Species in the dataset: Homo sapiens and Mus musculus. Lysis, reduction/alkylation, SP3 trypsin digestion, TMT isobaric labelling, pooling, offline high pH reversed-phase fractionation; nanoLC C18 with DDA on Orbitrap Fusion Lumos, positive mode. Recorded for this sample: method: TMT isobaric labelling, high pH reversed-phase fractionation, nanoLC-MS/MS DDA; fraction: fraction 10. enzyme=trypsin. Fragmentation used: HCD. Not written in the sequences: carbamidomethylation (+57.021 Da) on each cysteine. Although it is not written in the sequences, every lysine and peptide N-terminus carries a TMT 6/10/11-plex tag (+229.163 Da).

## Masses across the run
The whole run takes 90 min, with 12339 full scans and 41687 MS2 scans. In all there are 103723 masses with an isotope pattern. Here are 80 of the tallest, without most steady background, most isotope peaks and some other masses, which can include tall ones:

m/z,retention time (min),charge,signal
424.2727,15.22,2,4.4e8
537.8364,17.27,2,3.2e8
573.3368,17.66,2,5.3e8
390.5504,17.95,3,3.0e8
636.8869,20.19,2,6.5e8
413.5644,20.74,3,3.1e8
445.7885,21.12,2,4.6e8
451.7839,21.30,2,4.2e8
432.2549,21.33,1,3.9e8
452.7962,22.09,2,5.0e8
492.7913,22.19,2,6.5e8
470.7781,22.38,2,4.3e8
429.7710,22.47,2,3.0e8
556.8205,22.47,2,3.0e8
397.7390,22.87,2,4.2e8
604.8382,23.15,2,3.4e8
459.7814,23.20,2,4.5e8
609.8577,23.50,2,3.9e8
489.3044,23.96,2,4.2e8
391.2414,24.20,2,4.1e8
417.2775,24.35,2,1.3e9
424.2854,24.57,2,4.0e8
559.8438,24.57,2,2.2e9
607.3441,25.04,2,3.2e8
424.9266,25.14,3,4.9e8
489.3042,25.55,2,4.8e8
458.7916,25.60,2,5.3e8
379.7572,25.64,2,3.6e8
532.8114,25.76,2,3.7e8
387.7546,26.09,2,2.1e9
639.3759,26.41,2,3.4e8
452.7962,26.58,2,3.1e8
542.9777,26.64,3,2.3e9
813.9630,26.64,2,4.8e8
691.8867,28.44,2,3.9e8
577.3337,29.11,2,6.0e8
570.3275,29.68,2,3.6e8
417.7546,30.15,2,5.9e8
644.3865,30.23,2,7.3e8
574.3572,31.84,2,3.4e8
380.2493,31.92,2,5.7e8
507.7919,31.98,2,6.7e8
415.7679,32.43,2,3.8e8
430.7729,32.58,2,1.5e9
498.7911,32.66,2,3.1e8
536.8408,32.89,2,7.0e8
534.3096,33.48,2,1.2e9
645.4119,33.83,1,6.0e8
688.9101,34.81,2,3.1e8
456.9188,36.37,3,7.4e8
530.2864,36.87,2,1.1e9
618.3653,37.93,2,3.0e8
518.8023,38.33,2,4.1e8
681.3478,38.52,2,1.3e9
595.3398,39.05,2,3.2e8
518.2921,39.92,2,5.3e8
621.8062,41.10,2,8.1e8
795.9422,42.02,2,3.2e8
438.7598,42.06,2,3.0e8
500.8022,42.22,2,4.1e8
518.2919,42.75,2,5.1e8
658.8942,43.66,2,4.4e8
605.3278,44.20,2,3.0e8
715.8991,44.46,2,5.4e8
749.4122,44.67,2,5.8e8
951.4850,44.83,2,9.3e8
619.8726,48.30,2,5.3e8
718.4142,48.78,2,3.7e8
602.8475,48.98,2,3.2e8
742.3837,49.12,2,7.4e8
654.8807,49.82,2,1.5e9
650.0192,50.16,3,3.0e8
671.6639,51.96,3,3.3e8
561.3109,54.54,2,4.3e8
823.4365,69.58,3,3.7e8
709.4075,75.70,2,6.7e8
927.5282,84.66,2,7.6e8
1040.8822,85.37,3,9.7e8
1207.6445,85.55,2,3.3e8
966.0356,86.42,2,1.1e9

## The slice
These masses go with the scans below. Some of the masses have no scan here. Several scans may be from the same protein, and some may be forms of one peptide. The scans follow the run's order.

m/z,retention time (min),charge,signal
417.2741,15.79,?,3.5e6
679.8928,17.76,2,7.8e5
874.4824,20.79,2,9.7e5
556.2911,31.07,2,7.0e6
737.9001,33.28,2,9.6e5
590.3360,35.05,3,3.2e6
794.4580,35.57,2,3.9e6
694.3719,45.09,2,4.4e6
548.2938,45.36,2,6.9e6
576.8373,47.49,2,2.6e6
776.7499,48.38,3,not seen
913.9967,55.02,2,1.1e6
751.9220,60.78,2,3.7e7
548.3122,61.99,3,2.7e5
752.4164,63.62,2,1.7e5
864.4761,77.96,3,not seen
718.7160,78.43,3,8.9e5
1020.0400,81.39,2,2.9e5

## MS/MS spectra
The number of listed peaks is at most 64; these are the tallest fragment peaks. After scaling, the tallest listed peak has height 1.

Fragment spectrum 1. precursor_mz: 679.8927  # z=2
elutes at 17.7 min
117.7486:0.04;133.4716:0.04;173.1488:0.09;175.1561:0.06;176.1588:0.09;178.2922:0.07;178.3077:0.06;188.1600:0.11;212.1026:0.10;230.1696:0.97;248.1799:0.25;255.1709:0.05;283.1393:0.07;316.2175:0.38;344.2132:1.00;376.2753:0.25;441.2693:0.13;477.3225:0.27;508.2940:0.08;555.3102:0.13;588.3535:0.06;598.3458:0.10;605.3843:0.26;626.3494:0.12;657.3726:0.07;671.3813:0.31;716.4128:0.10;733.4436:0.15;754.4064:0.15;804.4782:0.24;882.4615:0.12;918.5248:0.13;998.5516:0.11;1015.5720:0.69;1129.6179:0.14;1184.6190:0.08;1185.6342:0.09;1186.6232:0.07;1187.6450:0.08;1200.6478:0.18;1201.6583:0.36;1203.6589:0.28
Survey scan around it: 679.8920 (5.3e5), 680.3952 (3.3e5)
Fragment assignments: 376.2753 = y1 +K, 477.3225 = y2 +T, 605.3843 = y3 +Q, 733.4436 = y4 +Q, 804.4782 = y5 +A, 918.5248 = y6 +N, 1015.5720 = y7 +P, 508.2940 = y7^2, 344.2132 = b1 +N, 441.2693 = b2 +P, 555.3102 = b3 +N, 626.3494 = b4 +A, 754.4064 = b5 +Q, 882.4615 = b6 +Q, 588.3535 = y3-NH3, 716.4128 = y4-NH3, 998.5516 = y7-NH3, 316.2175 = a1, 671.3813 = parent-NH3^2, 212.1026 = internal PN, 283.1393 = internal PNA, 230.1696 = intact tag
Possible identities:
- NPNAQQTK, confident

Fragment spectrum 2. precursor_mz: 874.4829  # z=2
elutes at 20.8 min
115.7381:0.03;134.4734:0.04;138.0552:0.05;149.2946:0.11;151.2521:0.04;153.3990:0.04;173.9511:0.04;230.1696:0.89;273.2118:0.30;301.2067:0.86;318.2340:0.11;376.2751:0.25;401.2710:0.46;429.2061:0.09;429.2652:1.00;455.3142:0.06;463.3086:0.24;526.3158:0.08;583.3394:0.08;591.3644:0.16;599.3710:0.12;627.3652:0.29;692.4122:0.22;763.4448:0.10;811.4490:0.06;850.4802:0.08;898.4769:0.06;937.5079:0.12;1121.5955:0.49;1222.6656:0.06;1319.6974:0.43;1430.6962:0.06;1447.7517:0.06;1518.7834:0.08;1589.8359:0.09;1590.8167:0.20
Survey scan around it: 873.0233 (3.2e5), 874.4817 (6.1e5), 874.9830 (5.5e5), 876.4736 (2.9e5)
Fragment assignments: 376.2751 = y1 +K, 463.3086 = y2 +S, 591.3644 = y3 +Q, 692.4122 = y4 +T, 763.4448 = y5 +A, 850.4802 = y6 +S, 937.5079 = y7 +S, 1121.5955 = y9 +PS, 1319.6974 = y11 +PT, 1447.7517 = y12 +Q, 301.2067 = b1 +A, 429.2652 = b2 +Q, 526.3158 = b3 +P, 627.3652 = b4 +T, 811.4490 = b6 +PS, 898.4769 = b7 +S, 273.2118 = a1, 401.2710 = a2, 599.3710 = a4, 230.1696 = intact tag
Possible identities:
- AQPTPSSSATQSK, confident

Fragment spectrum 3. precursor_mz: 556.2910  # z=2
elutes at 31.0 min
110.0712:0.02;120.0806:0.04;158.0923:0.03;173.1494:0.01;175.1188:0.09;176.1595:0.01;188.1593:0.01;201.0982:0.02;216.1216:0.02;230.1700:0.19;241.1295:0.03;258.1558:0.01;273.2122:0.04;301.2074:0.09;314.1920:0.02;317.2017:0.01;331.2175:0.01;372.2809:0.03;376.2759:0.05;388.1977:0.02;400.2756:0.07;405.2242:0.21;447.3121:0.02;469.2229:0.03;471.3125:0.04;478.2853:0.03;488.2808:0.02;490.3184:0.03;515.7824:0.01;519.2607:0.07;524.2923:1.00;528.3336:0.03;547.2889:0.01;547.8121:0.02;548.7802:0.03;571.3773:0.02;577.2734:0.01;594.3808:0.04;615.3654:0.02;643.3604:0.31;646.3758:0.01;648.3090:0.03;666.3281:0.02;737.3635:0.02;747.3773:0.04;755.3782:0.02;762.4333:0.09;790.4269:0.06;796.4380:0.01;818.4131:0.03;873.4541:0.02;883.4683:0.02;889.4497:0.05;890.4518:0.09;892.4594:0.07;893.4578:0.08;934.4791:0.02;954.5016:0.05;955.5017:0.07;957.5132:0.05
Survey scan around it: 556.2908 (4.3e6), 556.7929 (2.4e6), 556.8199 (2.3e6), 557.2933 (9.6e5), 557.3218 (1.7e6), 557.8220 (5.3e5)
Fragment assignments: 175.1188 = y1 +R, 469.2229 = y3 +FM[Oxidation], 301.2074 = b1 +A, 400.2756 = b2 +V, 471.3125 = b3 +A, 528.3336 = b4 +G, 643.3604 = b5 +D, 790.4269 = b6 +F, 158.0923 = y1-NH3, 258.1558 = y2-CH4SO, 405.2242 = y3-CH4SO, 577.2734 = y5-CH4SO, 648.3090 = y6-CH4SO, 747.3773 = y7-CH4SO, 273.2122 = a1, 372.2809 = a2, 615.3654 = a5, 762.4333 = a6, 524.2923 = parent-CH4SO^2, 547.2889 = parent-H2O^2, 120.0806 = imm(F), 230.1700 = intact tag
Possible identities:
- AVAGDFM[Oxidation]R, confident

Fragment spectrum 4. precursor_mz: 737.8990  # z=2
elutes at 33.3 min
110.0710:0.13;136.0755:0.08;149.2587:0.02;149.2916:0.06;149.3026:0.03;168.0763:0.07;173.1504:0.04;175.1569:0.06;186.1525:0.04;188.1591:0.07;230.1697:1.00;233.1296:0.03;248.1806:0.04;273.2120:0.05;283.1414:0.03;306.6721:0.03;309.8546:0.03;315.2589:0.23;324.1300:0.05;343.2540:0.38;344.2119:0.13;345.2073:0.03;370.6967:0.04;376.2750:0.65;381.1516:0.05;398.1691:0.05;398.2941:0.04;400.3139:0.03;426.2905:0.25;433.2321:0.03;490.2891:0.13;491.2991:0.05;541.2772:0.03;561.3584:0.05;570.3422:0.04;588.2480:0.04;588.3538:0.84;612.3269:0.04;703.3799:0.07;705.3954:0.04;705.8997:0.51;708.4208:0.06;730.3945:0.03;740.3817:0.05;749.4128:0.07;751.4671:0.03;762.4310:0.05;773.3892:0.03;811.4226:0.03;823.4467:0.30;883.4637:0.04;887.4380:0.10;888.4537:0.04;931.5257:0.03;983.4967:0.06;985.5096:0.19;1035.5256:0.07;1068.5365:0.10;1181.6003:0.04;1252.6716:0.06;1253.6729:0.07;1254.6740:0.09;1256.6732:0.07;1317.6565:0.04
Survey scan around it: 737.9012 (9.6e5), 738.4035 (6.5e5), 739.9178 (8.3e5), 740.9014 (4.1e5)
Fragment assignments: 376.2750 = y1 +K, 491.2991 = y2 +D, 588.3538 = y3 +P, 703.3799 = y4 +D, 888.4537 = y6 +GQ, 985.5096 = y7 +P, 343.2540 = b1 +L, 490.2891 = b2 +M[Oxidation], 887.4380 = b6, 570.3422 = y3-H2O, 426.2905 = b2-CH4SO, 708.4208 = b5-CH4SO, 823.4467 = b6-CH4SO, 1035.5256 = b8-CH4SO, 315.2589 = a1, 705.8997 = parent-CH4SO^2, 283.1414 = internal PGQ, 230.1697 = intact tag
Possible identities:
- LM[Oxidation]PGQDPDK, confident

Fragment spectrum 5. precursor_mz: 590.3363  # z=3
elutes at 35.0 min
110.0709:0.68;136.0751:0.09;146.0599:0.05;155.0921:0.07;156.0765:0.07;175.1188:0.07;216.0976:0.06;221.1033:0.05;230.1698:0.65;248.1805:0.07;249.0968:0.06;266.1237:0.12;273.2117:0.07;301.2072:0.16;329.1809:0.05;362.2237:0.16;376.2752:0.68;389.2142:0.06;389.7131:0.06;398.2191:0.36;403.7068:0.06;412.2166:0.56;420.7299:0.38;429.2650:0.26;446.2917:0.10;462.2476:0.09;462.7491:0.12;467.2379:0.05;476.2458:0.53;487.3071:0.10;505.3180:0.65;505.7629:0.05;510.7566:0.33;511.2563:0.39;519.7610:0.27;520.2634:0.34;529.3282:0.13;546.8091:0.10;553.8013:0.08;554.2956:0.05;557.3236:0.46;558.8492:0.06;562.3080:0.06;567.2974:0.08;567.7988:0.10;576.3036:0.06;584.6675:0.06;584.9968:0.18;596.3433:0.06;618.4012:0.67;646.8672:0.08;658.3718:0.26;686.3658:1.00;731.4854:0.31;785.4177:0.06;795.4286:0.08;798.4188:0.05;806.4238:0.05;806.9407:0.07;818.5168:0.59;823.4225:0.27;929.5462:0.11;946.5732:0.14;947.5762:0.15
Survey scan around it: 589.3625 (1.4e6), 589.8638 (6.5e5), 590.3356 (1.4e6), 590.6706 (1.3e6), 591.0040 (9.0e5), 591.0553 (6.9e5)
Fragment assignments: 376.2752 = y1 +K, 505.3180 = y2 +E, 618.4012 = y3 +L, 731.4854 = y4 +L, 818.5168 = y5 +S, 946.5732 = y6 +Q, 301.2072 = b1 +A, 429.2650 = b2 +Q, 557.3236 = b3 +Q, 686.3658 = b4 +E, 823.4225 = b5 +H, 412.2166 = b5^2, 476.2458 = b6^2 +Q, 519.7610 = b7^2 +S, 576.3036 = b8^2 +L, 487.3071 = y2-H2O, 929.5462 = y6-NH3, 403.7068 = b5-NH3^2, 467.2379 = b6-H2O^2, 510.7566 = b7-H2O^2, 567.2974 = b8-H2O^2, 273.2117 = a1, 529.3282 = a3, 658.3718 = a4, 795.4286 = a5, 216.0976 = internal QS, 266.1237 = internal HQ, 329.1809 = internal QSL, 110.0709 = imm(H), 230.1698 = intact tag, 511.2563 = b7-H2O^2 13C, 520.2634 = b7^2 13C, 567.7988 = b8-H2O^2 13C, 947.5762 = y6 13C
Possible identities:
- AQQEHQSLLEK, confident

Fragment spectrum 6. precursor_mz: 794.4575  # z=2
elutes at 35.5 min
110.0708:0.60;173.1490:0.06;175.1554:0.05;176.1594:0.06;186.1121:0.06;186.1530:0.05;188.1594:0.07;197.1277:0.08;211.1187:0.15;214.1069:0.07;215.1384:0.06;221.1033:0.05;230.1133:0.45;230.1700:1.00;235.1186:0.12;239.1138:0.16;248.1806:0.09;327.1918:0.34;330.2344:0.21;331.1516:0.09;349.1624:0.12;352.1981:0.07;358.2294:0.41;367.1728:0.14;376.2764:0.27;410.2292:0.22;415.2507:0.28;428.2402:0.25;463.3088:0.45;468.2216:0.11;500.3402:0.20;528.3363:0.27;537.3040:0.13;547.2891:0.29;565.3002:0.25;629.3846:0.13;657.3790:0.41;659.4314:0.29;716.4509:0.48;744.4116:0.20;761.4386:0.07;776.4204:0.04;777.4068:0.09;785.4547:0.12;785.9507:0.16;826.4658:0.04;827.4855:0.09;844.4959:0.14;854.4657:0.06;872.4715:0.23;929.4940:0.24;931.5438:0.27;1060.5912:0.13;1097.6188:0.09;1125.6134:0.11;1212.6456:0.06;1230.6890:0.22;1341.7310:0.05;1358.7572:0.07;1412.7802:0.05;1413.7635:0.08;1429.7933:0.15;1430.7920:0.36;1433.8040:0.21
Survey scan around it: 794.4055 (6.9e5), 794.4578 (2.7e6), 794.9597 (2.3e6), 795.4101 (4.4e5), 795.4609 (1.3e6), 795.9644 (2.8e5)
Fragment assignments: 376.2764 = y1 +K, 463.3088 = y2 +S, 659.4314 = y4 +PV, 716.4509 = y5 +G, 931.5438 = y7 +SQ, 1060.5912 = y8 +E, 1230.6890 = y10 +GL, 358.2294 = b1 +Q, 415.2507 = b2 +G, 528.3363 = b3 +L, 657.3790 = b4 +E, 744.4116 = b5 +S, 872.4715 = b6 +Q, 929.4940 = b7 +G, 1125.6134 = b9 +PV, 1212.6456 = b10 +S, 827.4855 = y6-NH3, 854.4657 = b6-H2O, 330.2344 = a1, 500.3402 = a3, 629.3846 = a4, 1097.6188 = a9, 785.4547 = parent-H2O^2, 785.9507 = parent-NH3^2, 197.1277 = internal PV, 230.1700 = intact tag
Possible identities:
- QGLESQGPVSK, confident

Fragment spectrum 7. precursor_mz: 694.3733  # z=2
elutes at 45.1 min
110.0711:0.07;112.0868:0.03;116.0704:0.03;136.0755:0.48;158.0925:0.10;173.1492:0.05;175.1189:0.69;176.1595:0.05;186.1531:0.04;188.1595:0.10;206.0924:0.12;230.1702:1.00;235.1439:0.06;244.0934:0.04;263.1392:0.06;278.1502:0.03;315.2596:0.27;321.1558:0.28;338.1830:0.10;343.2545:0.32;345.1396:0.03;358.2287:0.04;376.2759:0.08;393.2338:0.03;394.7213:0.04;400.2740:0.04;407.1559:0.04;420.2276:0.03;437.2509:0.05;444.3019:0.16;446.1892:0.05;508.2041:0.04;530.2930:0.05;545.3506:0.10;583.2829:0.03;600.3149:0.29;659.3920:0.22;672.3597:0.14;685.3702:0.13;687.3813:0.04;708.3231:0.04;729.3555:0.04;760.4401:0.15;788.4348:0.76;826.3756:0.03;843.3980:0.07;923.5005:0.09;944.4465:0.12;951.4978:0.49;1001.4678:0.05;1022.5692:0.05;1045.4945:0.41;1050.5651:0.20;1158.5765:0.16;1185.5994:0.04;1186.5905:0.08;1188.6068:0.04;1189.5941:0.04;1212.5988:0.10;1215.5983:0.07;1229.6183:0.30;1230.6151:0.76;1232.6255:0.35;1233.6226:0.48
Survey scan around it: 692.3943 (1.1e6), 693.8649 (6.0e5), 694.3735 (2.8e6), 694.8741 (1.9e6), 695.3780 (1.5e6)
Fragment assignments: 175.1189 = y1 +R, 338.1830 = y2 +Y, 437.2509 = y3 +V, 600.3149 = y4 +Y, 729.3555 = y5 +E, 843.3980 = y6 +N, 944.4465 = y7 +T, 1045.4945 = y8 +T, 343.2545 = b1 +L, 444.3019 = b2 +T, 545.3506 = b3 +T, 659.3920 = b4 +N, 788.4348 = b5 +E, 951.4978 = b6 +Y, 1050.5651 = b7 +V, 158.0925 = y1-NH3, 321.1558 = y2-NH3, 420.2276 = y3-NH3, 583.2829 = y4-NH3, 826.3756 = y6-NH3, 315.2596 = a1, 760.4401 = a5, 923.5005 = a6, 1022.5692 = a7, 685.3702 = parent-H2O^2, 235.1439 = internal YV-CO, 244.0934 = internal NE, 263.1392 = internal YV, 345.1396 = internal TNE, 407.1559 = internal NEY, 446.1892 = internal TTNE, 508.2041 = internal TNEY, 112.0868 = imm(R-NH3), 136.0755 = imm(Y), 230.1702 = intact tag
Possible identities:
- LTTNEYVYR, confident

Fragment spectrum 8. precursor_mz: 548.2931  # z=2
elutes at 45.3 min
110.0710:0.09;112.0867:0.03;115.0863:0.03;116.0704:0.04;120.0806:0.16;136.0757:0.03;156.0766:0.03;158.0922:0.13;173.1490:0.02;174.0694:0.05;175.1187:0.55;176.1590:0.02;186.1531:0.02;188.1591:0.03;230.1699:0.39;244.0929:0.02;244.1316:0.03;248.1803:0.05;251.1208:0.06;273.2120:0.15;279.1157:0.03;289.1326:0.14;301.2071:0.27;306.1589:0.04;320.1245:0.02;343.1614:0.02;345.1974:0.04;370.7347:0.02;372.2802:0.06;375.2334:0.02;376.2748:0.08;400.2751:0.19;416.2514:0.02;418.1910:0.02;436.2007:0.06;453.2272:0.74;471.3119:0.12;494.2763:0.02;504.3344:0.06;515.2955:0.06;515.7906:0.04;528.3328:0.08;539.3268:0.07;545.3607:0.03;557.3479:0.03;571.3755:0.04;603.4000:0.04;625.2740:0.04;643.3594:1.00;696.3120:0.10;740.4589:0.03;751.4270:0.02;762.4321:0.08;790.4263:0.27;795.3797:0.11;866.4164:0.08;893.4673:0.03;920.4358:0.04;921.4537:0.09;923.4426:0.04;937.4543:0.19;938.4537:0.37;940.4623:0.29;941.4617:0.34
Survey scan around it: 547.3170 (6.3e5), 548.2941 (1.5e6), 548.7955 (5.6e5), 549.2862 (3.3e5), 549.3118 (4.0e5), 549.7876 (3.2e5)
Against scan 3, the neutral mass is about 16.00 Da lighter. Shared peaks include that scan's b1, b2, b3, b4, b5, b6 and y1. Moved by the same mass: scan 3's y3 to 453.2272.
Fragment assignments: 175.1187 = y1 +R, 306.1589 = y2 +M, 453.2272 = y3 +F, 625.2740 = y5 +GD, 696.3120 = y6 +A, 795.3797 = y7 +V, 301.2071 = b1 +A, 400.2751 = b2 +V, 471.3119 = b3 +A, 528.3328 = b4 +G, 643.3594 = b5 +D, 790.4263 = b6 +F, 158.0922 = y1-NH3, 289.1326 = y2-NH3, 436.2007 = y3-NH3, 273.2120 = a1, 372.2802 = a2, 762.4321 = a6, 244.0929 = internal AGD, 251.1208 = internal FM-CO, 279.1157 = internal FM, 320.1245 = internal GDF, 343.1614 = internal VAGD, 112.0867 = imm(R-NH3), 120.0806 = imm(F), 230.1699 = intact tag
Possible identities:
- AVAGDFMR, confident

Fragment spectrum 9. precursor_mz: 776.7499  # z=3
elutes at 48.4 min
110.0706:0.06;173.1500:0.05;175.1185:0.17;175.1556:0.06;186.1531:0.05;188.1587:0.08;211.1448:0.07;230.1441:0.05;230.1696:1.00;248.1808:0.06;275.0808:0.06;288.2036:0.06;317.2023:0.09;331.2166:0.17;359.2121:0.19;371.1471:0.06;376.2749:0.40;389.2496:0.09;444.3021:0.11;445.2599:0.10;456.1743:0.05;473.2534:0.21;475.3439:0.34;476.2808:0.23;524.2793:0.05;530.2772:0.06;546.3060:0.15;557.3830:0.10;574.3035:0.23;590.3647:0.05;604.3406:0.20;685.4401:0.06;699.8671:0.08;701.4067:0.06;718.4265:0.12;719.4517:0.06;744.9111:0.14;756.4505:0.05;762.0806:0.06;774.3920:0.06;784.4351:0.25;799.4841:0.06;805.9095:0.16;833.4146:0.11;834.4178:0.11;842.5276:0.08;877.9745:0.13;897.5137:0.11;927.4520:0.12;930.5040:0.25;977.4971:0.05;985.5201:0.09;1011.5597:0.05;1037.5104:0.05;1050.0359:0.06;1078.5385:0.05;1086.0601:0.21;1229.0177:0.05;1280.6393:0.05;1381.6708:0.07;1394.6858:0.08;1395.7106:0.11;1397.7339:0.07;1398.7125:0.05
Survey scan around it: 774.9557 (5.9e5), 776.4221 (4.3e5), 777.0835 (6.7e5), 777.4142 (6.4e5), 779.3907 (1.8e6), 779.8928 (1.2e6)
Fragment assignments: 376.2749 = y1 +K, 475.3439 = y2 +V, 590.3647 = y3 +D, 718.4265 = y4 +Q, 930.5040 = y6 +PD, 877.9745 = y13^2, 985.5201 = y15^2 +NT, 359.2121 = b1 +E, 473.2534 = b2 +N, 574.3035 = b3 +T, 784.4351 = b5 +PL, 897.5137 = b6 +L, 1011.5597 = b7 +N, 1398.7125 = b10 +CAR, 699.8671 = b10^2, 805.9095 = b12^2 +PD, 927.4520 = b14^2 +QD, 701.4067 = y4-NH3, 331.2166 = a1, 445.2599 = a2, 546.3060 = a3, 211.1448 = internal PL, 275.0808 = internal NC, 230.1696 = intact tag
Possible identities:
- ENTPLLNCARPDQDVK, confident

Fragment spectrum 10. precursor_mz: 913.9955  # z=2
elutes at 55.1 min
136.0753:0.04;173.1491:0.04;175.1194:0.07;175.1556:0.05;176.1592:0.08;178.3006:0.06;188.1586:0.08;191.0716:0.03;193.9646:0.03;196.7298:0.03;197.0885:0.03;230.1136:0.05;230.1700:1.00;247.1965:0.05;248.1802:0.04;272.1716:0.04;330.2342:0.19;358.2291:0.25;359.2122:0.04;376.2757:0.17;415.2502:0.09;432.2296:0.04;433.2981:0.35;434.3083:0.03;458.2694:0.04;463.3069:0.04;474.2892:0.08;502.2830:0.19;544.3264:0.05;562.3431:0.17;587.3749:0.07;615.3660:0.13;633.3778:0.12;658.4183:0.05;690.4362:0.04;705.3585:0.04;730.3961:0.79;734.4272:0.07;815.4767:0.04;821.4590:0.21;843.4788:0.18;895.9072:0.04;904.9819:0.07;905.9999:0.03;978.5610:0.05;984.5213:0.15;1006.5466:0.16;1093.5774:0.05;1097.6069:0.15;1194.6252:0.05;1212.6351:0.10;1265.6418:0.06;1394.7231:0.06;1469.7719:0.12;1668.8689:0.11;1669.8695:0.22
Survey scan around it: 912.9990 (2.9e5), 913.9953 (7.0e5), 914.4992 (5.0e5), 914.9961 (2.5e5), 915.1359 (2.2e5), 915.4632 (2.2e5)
Fragment assignments: 376.2757 = y1 +K, 433.2981 = y2 +G, 562.3431 = y3 +E, 633.3778 = y4 +A, 734.4272 = y5 +T, 821.4590 = y6 +S, 984.5213 = y7 +Y, 1097.6069 = y8 +I, 1212.6351 = y9 +D, 1469.7719 = y12 +GSL, 358.2291 = b1 +Q, 415.2502 = b2 +G, 502.2830 = b3 +S, 615.3660 = b4 +L, 730.3961 = b5 +D, 843.4788 = b6 +I, 1006.5466 = b7 +Y, 1093.5774 = b8 +S, 1194.6252 = b9 +T, 544.3264 = y3-H2O, 330.2342 = a1, 474.2892 = a3, 587.3749 = a4, 136.0753 = imm(Y), 230.1700 = intact tag
Possible identities:
- QGSLDIYSTAEGK, confident

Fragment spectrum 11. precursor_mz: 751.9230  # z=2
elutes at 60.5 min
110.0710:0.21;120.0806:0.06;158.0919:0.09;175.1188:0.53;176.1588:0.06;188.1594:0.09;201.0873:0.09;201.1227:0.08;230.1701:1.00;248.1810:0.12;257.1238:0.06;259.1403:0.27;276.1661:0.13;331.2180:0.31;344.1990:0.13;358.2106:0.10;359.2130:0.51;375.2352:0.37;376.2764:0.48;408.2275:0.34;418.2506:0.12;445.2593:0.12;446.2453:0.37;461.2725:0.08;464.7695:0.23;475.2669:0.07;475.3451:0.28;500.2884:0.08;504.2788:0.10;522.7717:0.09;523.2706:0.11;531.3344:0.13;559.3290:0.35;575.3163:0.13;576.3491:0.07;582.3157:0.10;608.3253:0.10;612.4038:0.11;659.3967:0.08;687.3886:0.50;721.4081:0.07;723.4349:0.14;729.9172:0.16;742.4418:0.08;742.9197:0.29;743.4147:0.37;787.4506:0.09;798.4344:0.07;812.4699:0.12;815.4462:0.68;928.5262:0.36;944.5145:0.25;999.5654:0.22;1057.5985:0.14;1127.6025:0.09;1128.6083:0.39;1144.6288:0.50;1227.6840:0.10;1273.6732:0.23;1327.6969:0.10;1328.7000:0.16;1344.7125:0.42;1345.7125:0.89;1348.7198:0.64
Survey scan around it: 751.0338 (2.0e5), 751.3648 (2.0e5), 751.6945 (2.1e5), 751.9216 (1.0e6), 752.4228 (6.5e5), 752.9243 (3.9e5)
Fragment assignments: 175.1188 = y1 +R, 276.1661 = y2 +T, 375.2352 = y3 +V, 504.2788 = y4 +E, 575.3163 = y5 +A, 944.5145 = y8 +QQL, 1057.5985 = y9 +L, 1144.6288 = y10 +S, 359.2130 = b1 +E, 446.2453 = b2 +S, 559.3290 = b3 +L, 687.3886 = b4 +Q, 815.4462 = b5 +Q, 928.5262 = b6 +L, 999.5654 = b7 +A, 1128.6083 = b8 +E, 1227.6840 = b9 +V, 158.0919 = y1-NH3, 259.1403 = y2-NH3, 358.2106 = y3-NH3, 1127.6025 = y10-NH3, 331.2180 = a1, 418.2506 = a2, 531.3344 = a3, 659.3967 = a4, 787.4506 = a5, 742.9197 = parent-H2O^2, 743.4147 = parent-NH3^2, 201.0873 = internal AE, 201.1227 = internal SL, 257.1238 = internal QQ, 230.1701 = intact tag
Possible identities:
- ESLQQLAEVTR, confident

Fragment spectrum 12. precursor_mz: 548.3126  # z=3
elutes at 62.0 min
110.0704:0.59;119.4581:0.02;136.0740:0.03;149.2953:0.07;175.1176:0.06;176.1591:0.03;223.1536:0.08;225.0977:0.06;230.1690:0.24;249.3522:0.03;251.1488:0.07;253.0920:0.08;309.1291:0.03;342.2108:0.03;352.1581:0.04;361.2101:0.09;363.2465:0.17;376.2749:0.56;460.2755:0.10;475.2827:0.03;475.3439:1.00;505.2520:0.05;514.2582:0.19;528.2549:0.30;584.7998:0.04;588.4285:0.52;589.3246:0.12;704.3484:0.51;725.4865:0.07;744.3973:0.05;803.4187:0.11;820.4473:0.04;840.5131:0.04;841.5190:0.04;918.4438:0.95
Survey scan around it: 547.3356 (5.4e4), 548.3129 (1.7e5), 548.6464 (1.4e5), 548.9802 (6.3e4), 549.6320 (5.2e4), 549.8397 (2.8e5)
Fragment assignments: 376.2749 = y1 +K, 475.3439 = y2 +V, 588.4285 = y3 +L, 725.4865 = y4 +H, 363.2465 = y4^2, 840.5131 = y5 +D, 361.2101 = b1 +M, 460.2755 = b2 +V, 589.3246 = b3 +E, 704.3484 = b4 +D, 803.4187 = b5 +V, 918.4438 = b6 +D, 528.2549 = b7^2 +H, 584.7998 = b8^2 +L, 223.1536 = internal HL-CO, 225.0977 = internal DH-CO, 251.1488 = internal HL, 253.0920 = internal DH, 110.0704 = imm(H), 230.1690 = intact tag
Possible identities:
- MVEDVDHLVK, confident

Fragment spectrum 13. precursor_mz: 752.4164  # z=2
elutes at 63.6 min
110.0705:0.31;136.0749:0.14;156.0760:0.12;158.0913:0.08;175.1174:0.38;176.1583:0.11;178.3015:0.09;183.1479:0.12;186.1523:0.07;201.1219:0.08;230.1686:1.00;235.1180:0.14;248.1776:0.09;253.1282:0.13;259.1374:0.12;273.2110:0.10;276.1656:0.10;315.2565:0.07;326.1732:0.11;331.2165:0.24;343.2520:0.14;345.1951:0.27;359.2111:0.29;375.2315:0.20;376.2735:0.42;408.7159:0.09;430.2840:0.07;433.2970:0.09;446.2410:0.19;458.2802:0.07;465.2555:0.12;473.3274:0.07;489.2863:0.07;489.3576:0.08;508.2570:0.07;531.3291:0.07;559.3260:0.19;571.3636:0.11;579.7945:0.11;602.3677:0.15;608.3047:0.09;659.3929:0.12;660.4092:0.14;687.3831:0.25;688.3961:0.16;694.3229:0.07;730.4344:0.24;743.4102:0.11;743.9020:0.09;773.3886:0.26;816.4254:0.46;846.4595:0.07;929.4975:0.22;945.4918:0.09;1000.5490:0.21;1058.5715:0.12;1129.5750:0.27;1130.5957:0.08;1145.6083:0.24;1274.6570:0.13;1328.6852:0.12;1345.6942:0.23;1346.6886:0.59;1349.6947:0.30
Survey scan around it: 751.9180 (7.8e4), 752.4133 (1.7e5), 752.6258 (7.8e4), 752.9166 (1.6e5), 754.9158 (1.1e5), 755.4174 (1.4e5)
Relative to scan 11, this peptide measures about 0.99 Da heavier. Shared peaks include that scan's b1, b2, b3, b4, y1, y2 and y3. Shifted by that mass: scan 11's b5 to 816.4254, b6 to 929.4975, b7 to 1000.5490, b8 to 1129.5750, y8 to 945.4918.
Fragment assignments: 175.1174 = y1 +R, 276.1656 = y2 +T, 375.2315 = y3 +V, 688.3961 = y6 +LAE, 945.4918 = y8 +QQ[Deamidated], 1058.5715 = y9 +L, 1145.6083 = y10 +S, 359.2111 = b1 +E, 446.2410 = b2 +S, 559.3260 = b3 +L, 687.3831 = b4 +Q, 816.4254 = b5 +Q[Deamidated], 929.4975 = b6 +L, 1000.5490 = b7 +A, 1129.5750 = b8 +E, 158.0913 = y1-NH3, 259.1374 = y2-NH3, 331.2165 = a1, 531.3291 = a3, 659.3929 = a4, 743.4102 = parent-H2O^2, 743.9020 = parent-NH3^2, 230.1686 = intact tag
Possible identities:
- ESLQQ[Deamidated]LAEVTR, confident

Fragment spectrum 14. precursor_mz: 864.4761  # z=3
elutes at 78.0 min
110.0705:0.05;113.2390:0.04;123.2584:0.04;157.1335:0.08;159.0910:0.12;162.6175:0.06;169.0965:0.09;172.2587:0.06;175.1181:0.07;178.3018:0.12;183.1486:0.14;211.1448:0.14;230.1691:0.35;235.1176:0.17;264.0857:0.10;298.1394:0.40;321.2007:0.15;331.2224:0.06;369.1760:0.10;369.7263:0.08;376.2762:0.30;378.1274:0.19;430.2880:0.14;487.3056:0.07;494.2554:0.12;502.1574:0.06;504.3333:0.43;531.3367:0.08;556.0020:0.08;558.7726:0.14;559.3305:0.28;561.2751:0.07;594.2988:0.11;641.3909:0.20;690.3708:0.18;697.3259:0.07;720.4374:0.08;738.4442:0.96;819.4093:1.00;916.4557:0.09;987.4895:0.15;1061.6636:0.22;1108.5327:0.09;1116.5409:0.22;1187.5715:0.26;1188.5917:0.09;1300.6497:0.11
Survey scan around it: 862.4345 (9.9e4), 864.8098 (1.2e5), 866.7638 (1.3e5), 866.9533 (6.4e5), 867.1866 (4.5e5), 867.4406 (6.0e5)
Fragment assignments: 376.2762 = y1 +K, 504.3333 = y2 +Q, 641.3909 = y3 +H, 321.2007 = y3^2, 738.4442 = y4 +P, 369.7263 = y4^2, 1061.6636 = y7 +PLL, 531.3367 = y7^2, 331.2224 = b1 +T, 430.2880 = b2 +V, 559.3305 = b3 +E, 690.3708 = b4 +M, 819.4093 = b5 +E, 916.4557 = b6 +P, 987.4895 = b7 +A, 1116.5409 = b8 +E, 1187.5715 = b9 +A, 1300.6497 = b10 +I, 487.3056 = y2-NH3, 720.4374 = y4-H2O, 169.0965 = internal PA, 183.1486 = internal PL-CO, 211.1448 = internal PL, 235.1176 = internal PH, 298.1394 = internal EPA, 369.1760 = internal PAEA, 110.0705 = imm(H), 230.1691 = intact tag
Possible identities:
- TVEMEPAEAIETPLLPHQK, confident

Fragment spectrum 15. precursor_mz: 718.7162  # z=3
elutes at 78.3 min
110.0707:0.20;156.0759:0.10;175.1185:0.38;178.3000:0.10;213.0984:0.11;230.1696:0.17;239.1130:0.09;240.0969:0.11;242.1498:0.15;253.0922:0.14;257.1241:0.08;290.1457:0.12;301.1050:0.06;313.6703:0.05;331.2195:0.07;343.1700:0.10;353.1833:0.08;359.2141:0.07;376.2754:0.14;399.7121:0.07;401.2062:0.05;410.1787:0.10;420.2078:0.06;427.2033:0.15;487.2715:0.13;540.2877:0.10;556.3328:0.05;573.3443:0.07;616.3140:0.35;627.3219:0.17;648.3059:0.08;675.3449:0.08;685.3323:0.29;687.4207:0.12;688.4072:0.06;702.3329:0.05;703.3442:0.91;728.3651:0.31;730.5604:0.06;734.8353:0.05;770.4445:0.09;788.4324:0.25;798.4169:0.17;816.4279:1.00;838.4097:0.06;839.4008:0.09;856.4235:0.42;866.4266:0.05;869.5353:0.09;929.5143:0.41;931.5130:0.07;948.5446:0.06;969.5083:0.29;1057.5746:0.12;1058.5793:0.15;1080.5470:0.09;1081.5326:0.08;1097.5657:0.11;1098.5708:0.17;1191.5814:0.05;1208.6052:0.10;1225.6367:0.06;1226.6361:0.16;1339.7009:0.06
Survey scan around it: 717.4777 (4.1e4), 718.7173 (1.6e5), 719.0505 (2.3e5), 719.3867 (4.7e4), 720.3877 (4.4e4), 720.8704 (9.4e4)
Fragment assignments: 175.1185 = y1 +R, 290.1457 = y2 +D, 427.2033 = y3 +H, 540.2877 = y4 +L, 627.3219 = y5 +S, 728.3651 = y6 +T, 856.4235 = y7 +Q, 969.5083 = y8 +L, 1097.5657 = y9 +Q, 1225.6367 = y10 +Q, 359.2141 = b1 +E, 487.2715 = b2 +Q, 616.3140 = b3 +E, 703.3442 = b4 +S, 816.4279 = b5 +I, 929.5143 = b6 +I, 1057.5746 = b7 +Q, 410.1787 = y3-NH3, 838.4097 = y7-H2O, 839.4008 = y7-NH3, 420.2078 = y7-NH3^2, 1080.5470 = y9-NH3, 1208.6052 = y10-NH3, 685.3323 = b4-H2O, 798.4169 = b5-H2O, 331.2195 = a1, 675.3449 = a4, 788.4324 = a5, 242.1498 = internal IQ, 253.0922 = internal HD, 257.1241 = internal QQ, 110.0707 = imm(H), 230.1696 = intact tag, 1058.5793 = b7 13C
Possible identities:
- EQESIIQQLQTSLHDR, confident

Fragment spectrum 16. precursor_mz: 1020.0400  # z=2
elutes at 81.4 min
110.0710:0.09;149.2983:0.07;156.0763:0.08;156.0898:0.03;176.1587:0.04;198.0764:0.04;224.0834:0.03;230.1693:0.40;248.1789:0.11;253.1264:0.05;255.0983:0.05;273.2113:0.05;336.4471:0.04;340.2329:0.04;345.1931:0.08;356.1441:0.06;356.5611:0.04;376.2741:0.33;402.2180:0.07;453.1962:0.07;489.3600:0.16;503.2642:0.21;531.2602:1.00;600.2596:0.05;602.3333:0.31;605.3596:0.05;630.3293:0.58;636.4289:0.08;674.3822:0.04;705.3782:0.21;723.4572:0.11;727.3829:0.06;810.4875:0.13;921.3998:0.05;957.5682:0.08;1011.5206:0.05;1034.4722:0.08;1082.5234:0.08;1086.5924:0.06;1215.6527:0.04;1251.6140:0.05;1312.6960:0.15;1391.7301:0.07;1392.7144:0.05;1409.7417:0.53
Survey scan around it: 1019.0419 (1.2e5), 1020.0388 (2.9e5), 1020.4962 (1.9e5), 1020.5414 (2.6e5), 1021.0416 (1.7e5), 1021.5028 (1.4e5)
Fragment assignments: 376.2741 = y1 +K, 489.3600 = y2 +I, 636.4289 = y3 +F, 723.4572 = y4 +S, 810.4875 = y5 +S, 957.5682 = y6 +F, 1086.5924 = y7 +E, 1215.6527 = y8 +E, 1312.6960 = y9 +P, 1409.7417 = y10 +P, 705.3782 = y10^2, 345.1931 = b1 +D, 402.2180 = b2 +G, 531.2602 = b3 +E, 630.3293 = b4 +V, 727.3829 = b5 +P, 1082.5234 = b8 +PEE, 1391.7301 = y10-H2O, 1392.7144 = y10-NH3, 503.2642 = a3, 602.3333 = a4, 1011.5206 = parent-NH3^2, 356.1441 = internal PEE, 453.1962 = internal PPEE, 230.1693 = intact tag
Possible identities:
- DGEVPPEEFSSFIK, confident

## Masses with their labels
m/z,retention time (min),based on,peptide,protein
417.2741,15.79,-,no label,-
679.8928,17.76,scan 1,NPNAQQTK,Hltf
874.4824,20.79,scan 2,AQPTPSSSATQSK,Wdr5
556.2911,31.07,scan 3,AVAGDFM[Oxidation]R,Fkbp10
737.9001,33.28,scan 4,LM[Oxidation]PGQDPDK,Fkbp10
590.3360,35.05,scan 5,AQQEHQSLLEK,Kif3a
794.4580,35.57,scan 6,QGLESQGPVSK,Tmem161b
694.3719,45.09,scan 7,LTTNEYVYR,Prkcsh
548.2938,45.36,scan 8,AVAGDFMR,Fkbp10
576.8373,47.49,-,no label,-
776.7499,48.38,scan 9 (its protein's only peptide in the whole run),ENTPLLNCARPDQDVK,Efnb2 (rests on one peptide)
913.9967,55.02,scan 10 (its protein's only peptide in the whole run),QGSLDIYSTAEGK,Shc3 (rests on one peptide)
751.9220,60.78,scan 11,ESLQQLAEVTR,Prkcsh
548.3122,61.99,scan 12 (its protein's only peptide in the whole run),MVEDVDHLVK,Fgf15 (rests on one peptide)
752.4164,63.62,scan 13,ESLQQ[Deamidated]LAEVTR,Prkcsh
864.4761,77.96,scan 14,TVEMEPAEAIETPLLPHQK,Hltf
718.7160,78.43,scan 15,EQESIIQQLQTSLHDR,Pde4dip
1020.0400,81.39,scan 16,DGEVPPEEFSSFIK,Fkbp10

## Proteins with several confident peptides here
- Scans 1 and 14: 2 peptides of Helicase-like transcription factor (Hltf, Q6PCN7). These scans cover residues 227-245 and 558-565 of its 1003 residues.
- Scans 3, 4, 8 and 16: 3 peptides of Peptidyl-prolyl cis-trans isomerase FKBP10 (Fkbp10, Q61576). These scans cover residues 282-289, 513-526 and 536-544 of its 581 residues.
- Scans 7, 11 and 13: 2 peptides of Glucosidase 2 subunit beta (Prkcsh, O08795). These scans cover residues 125-135 and 411-419 of its 521 residues.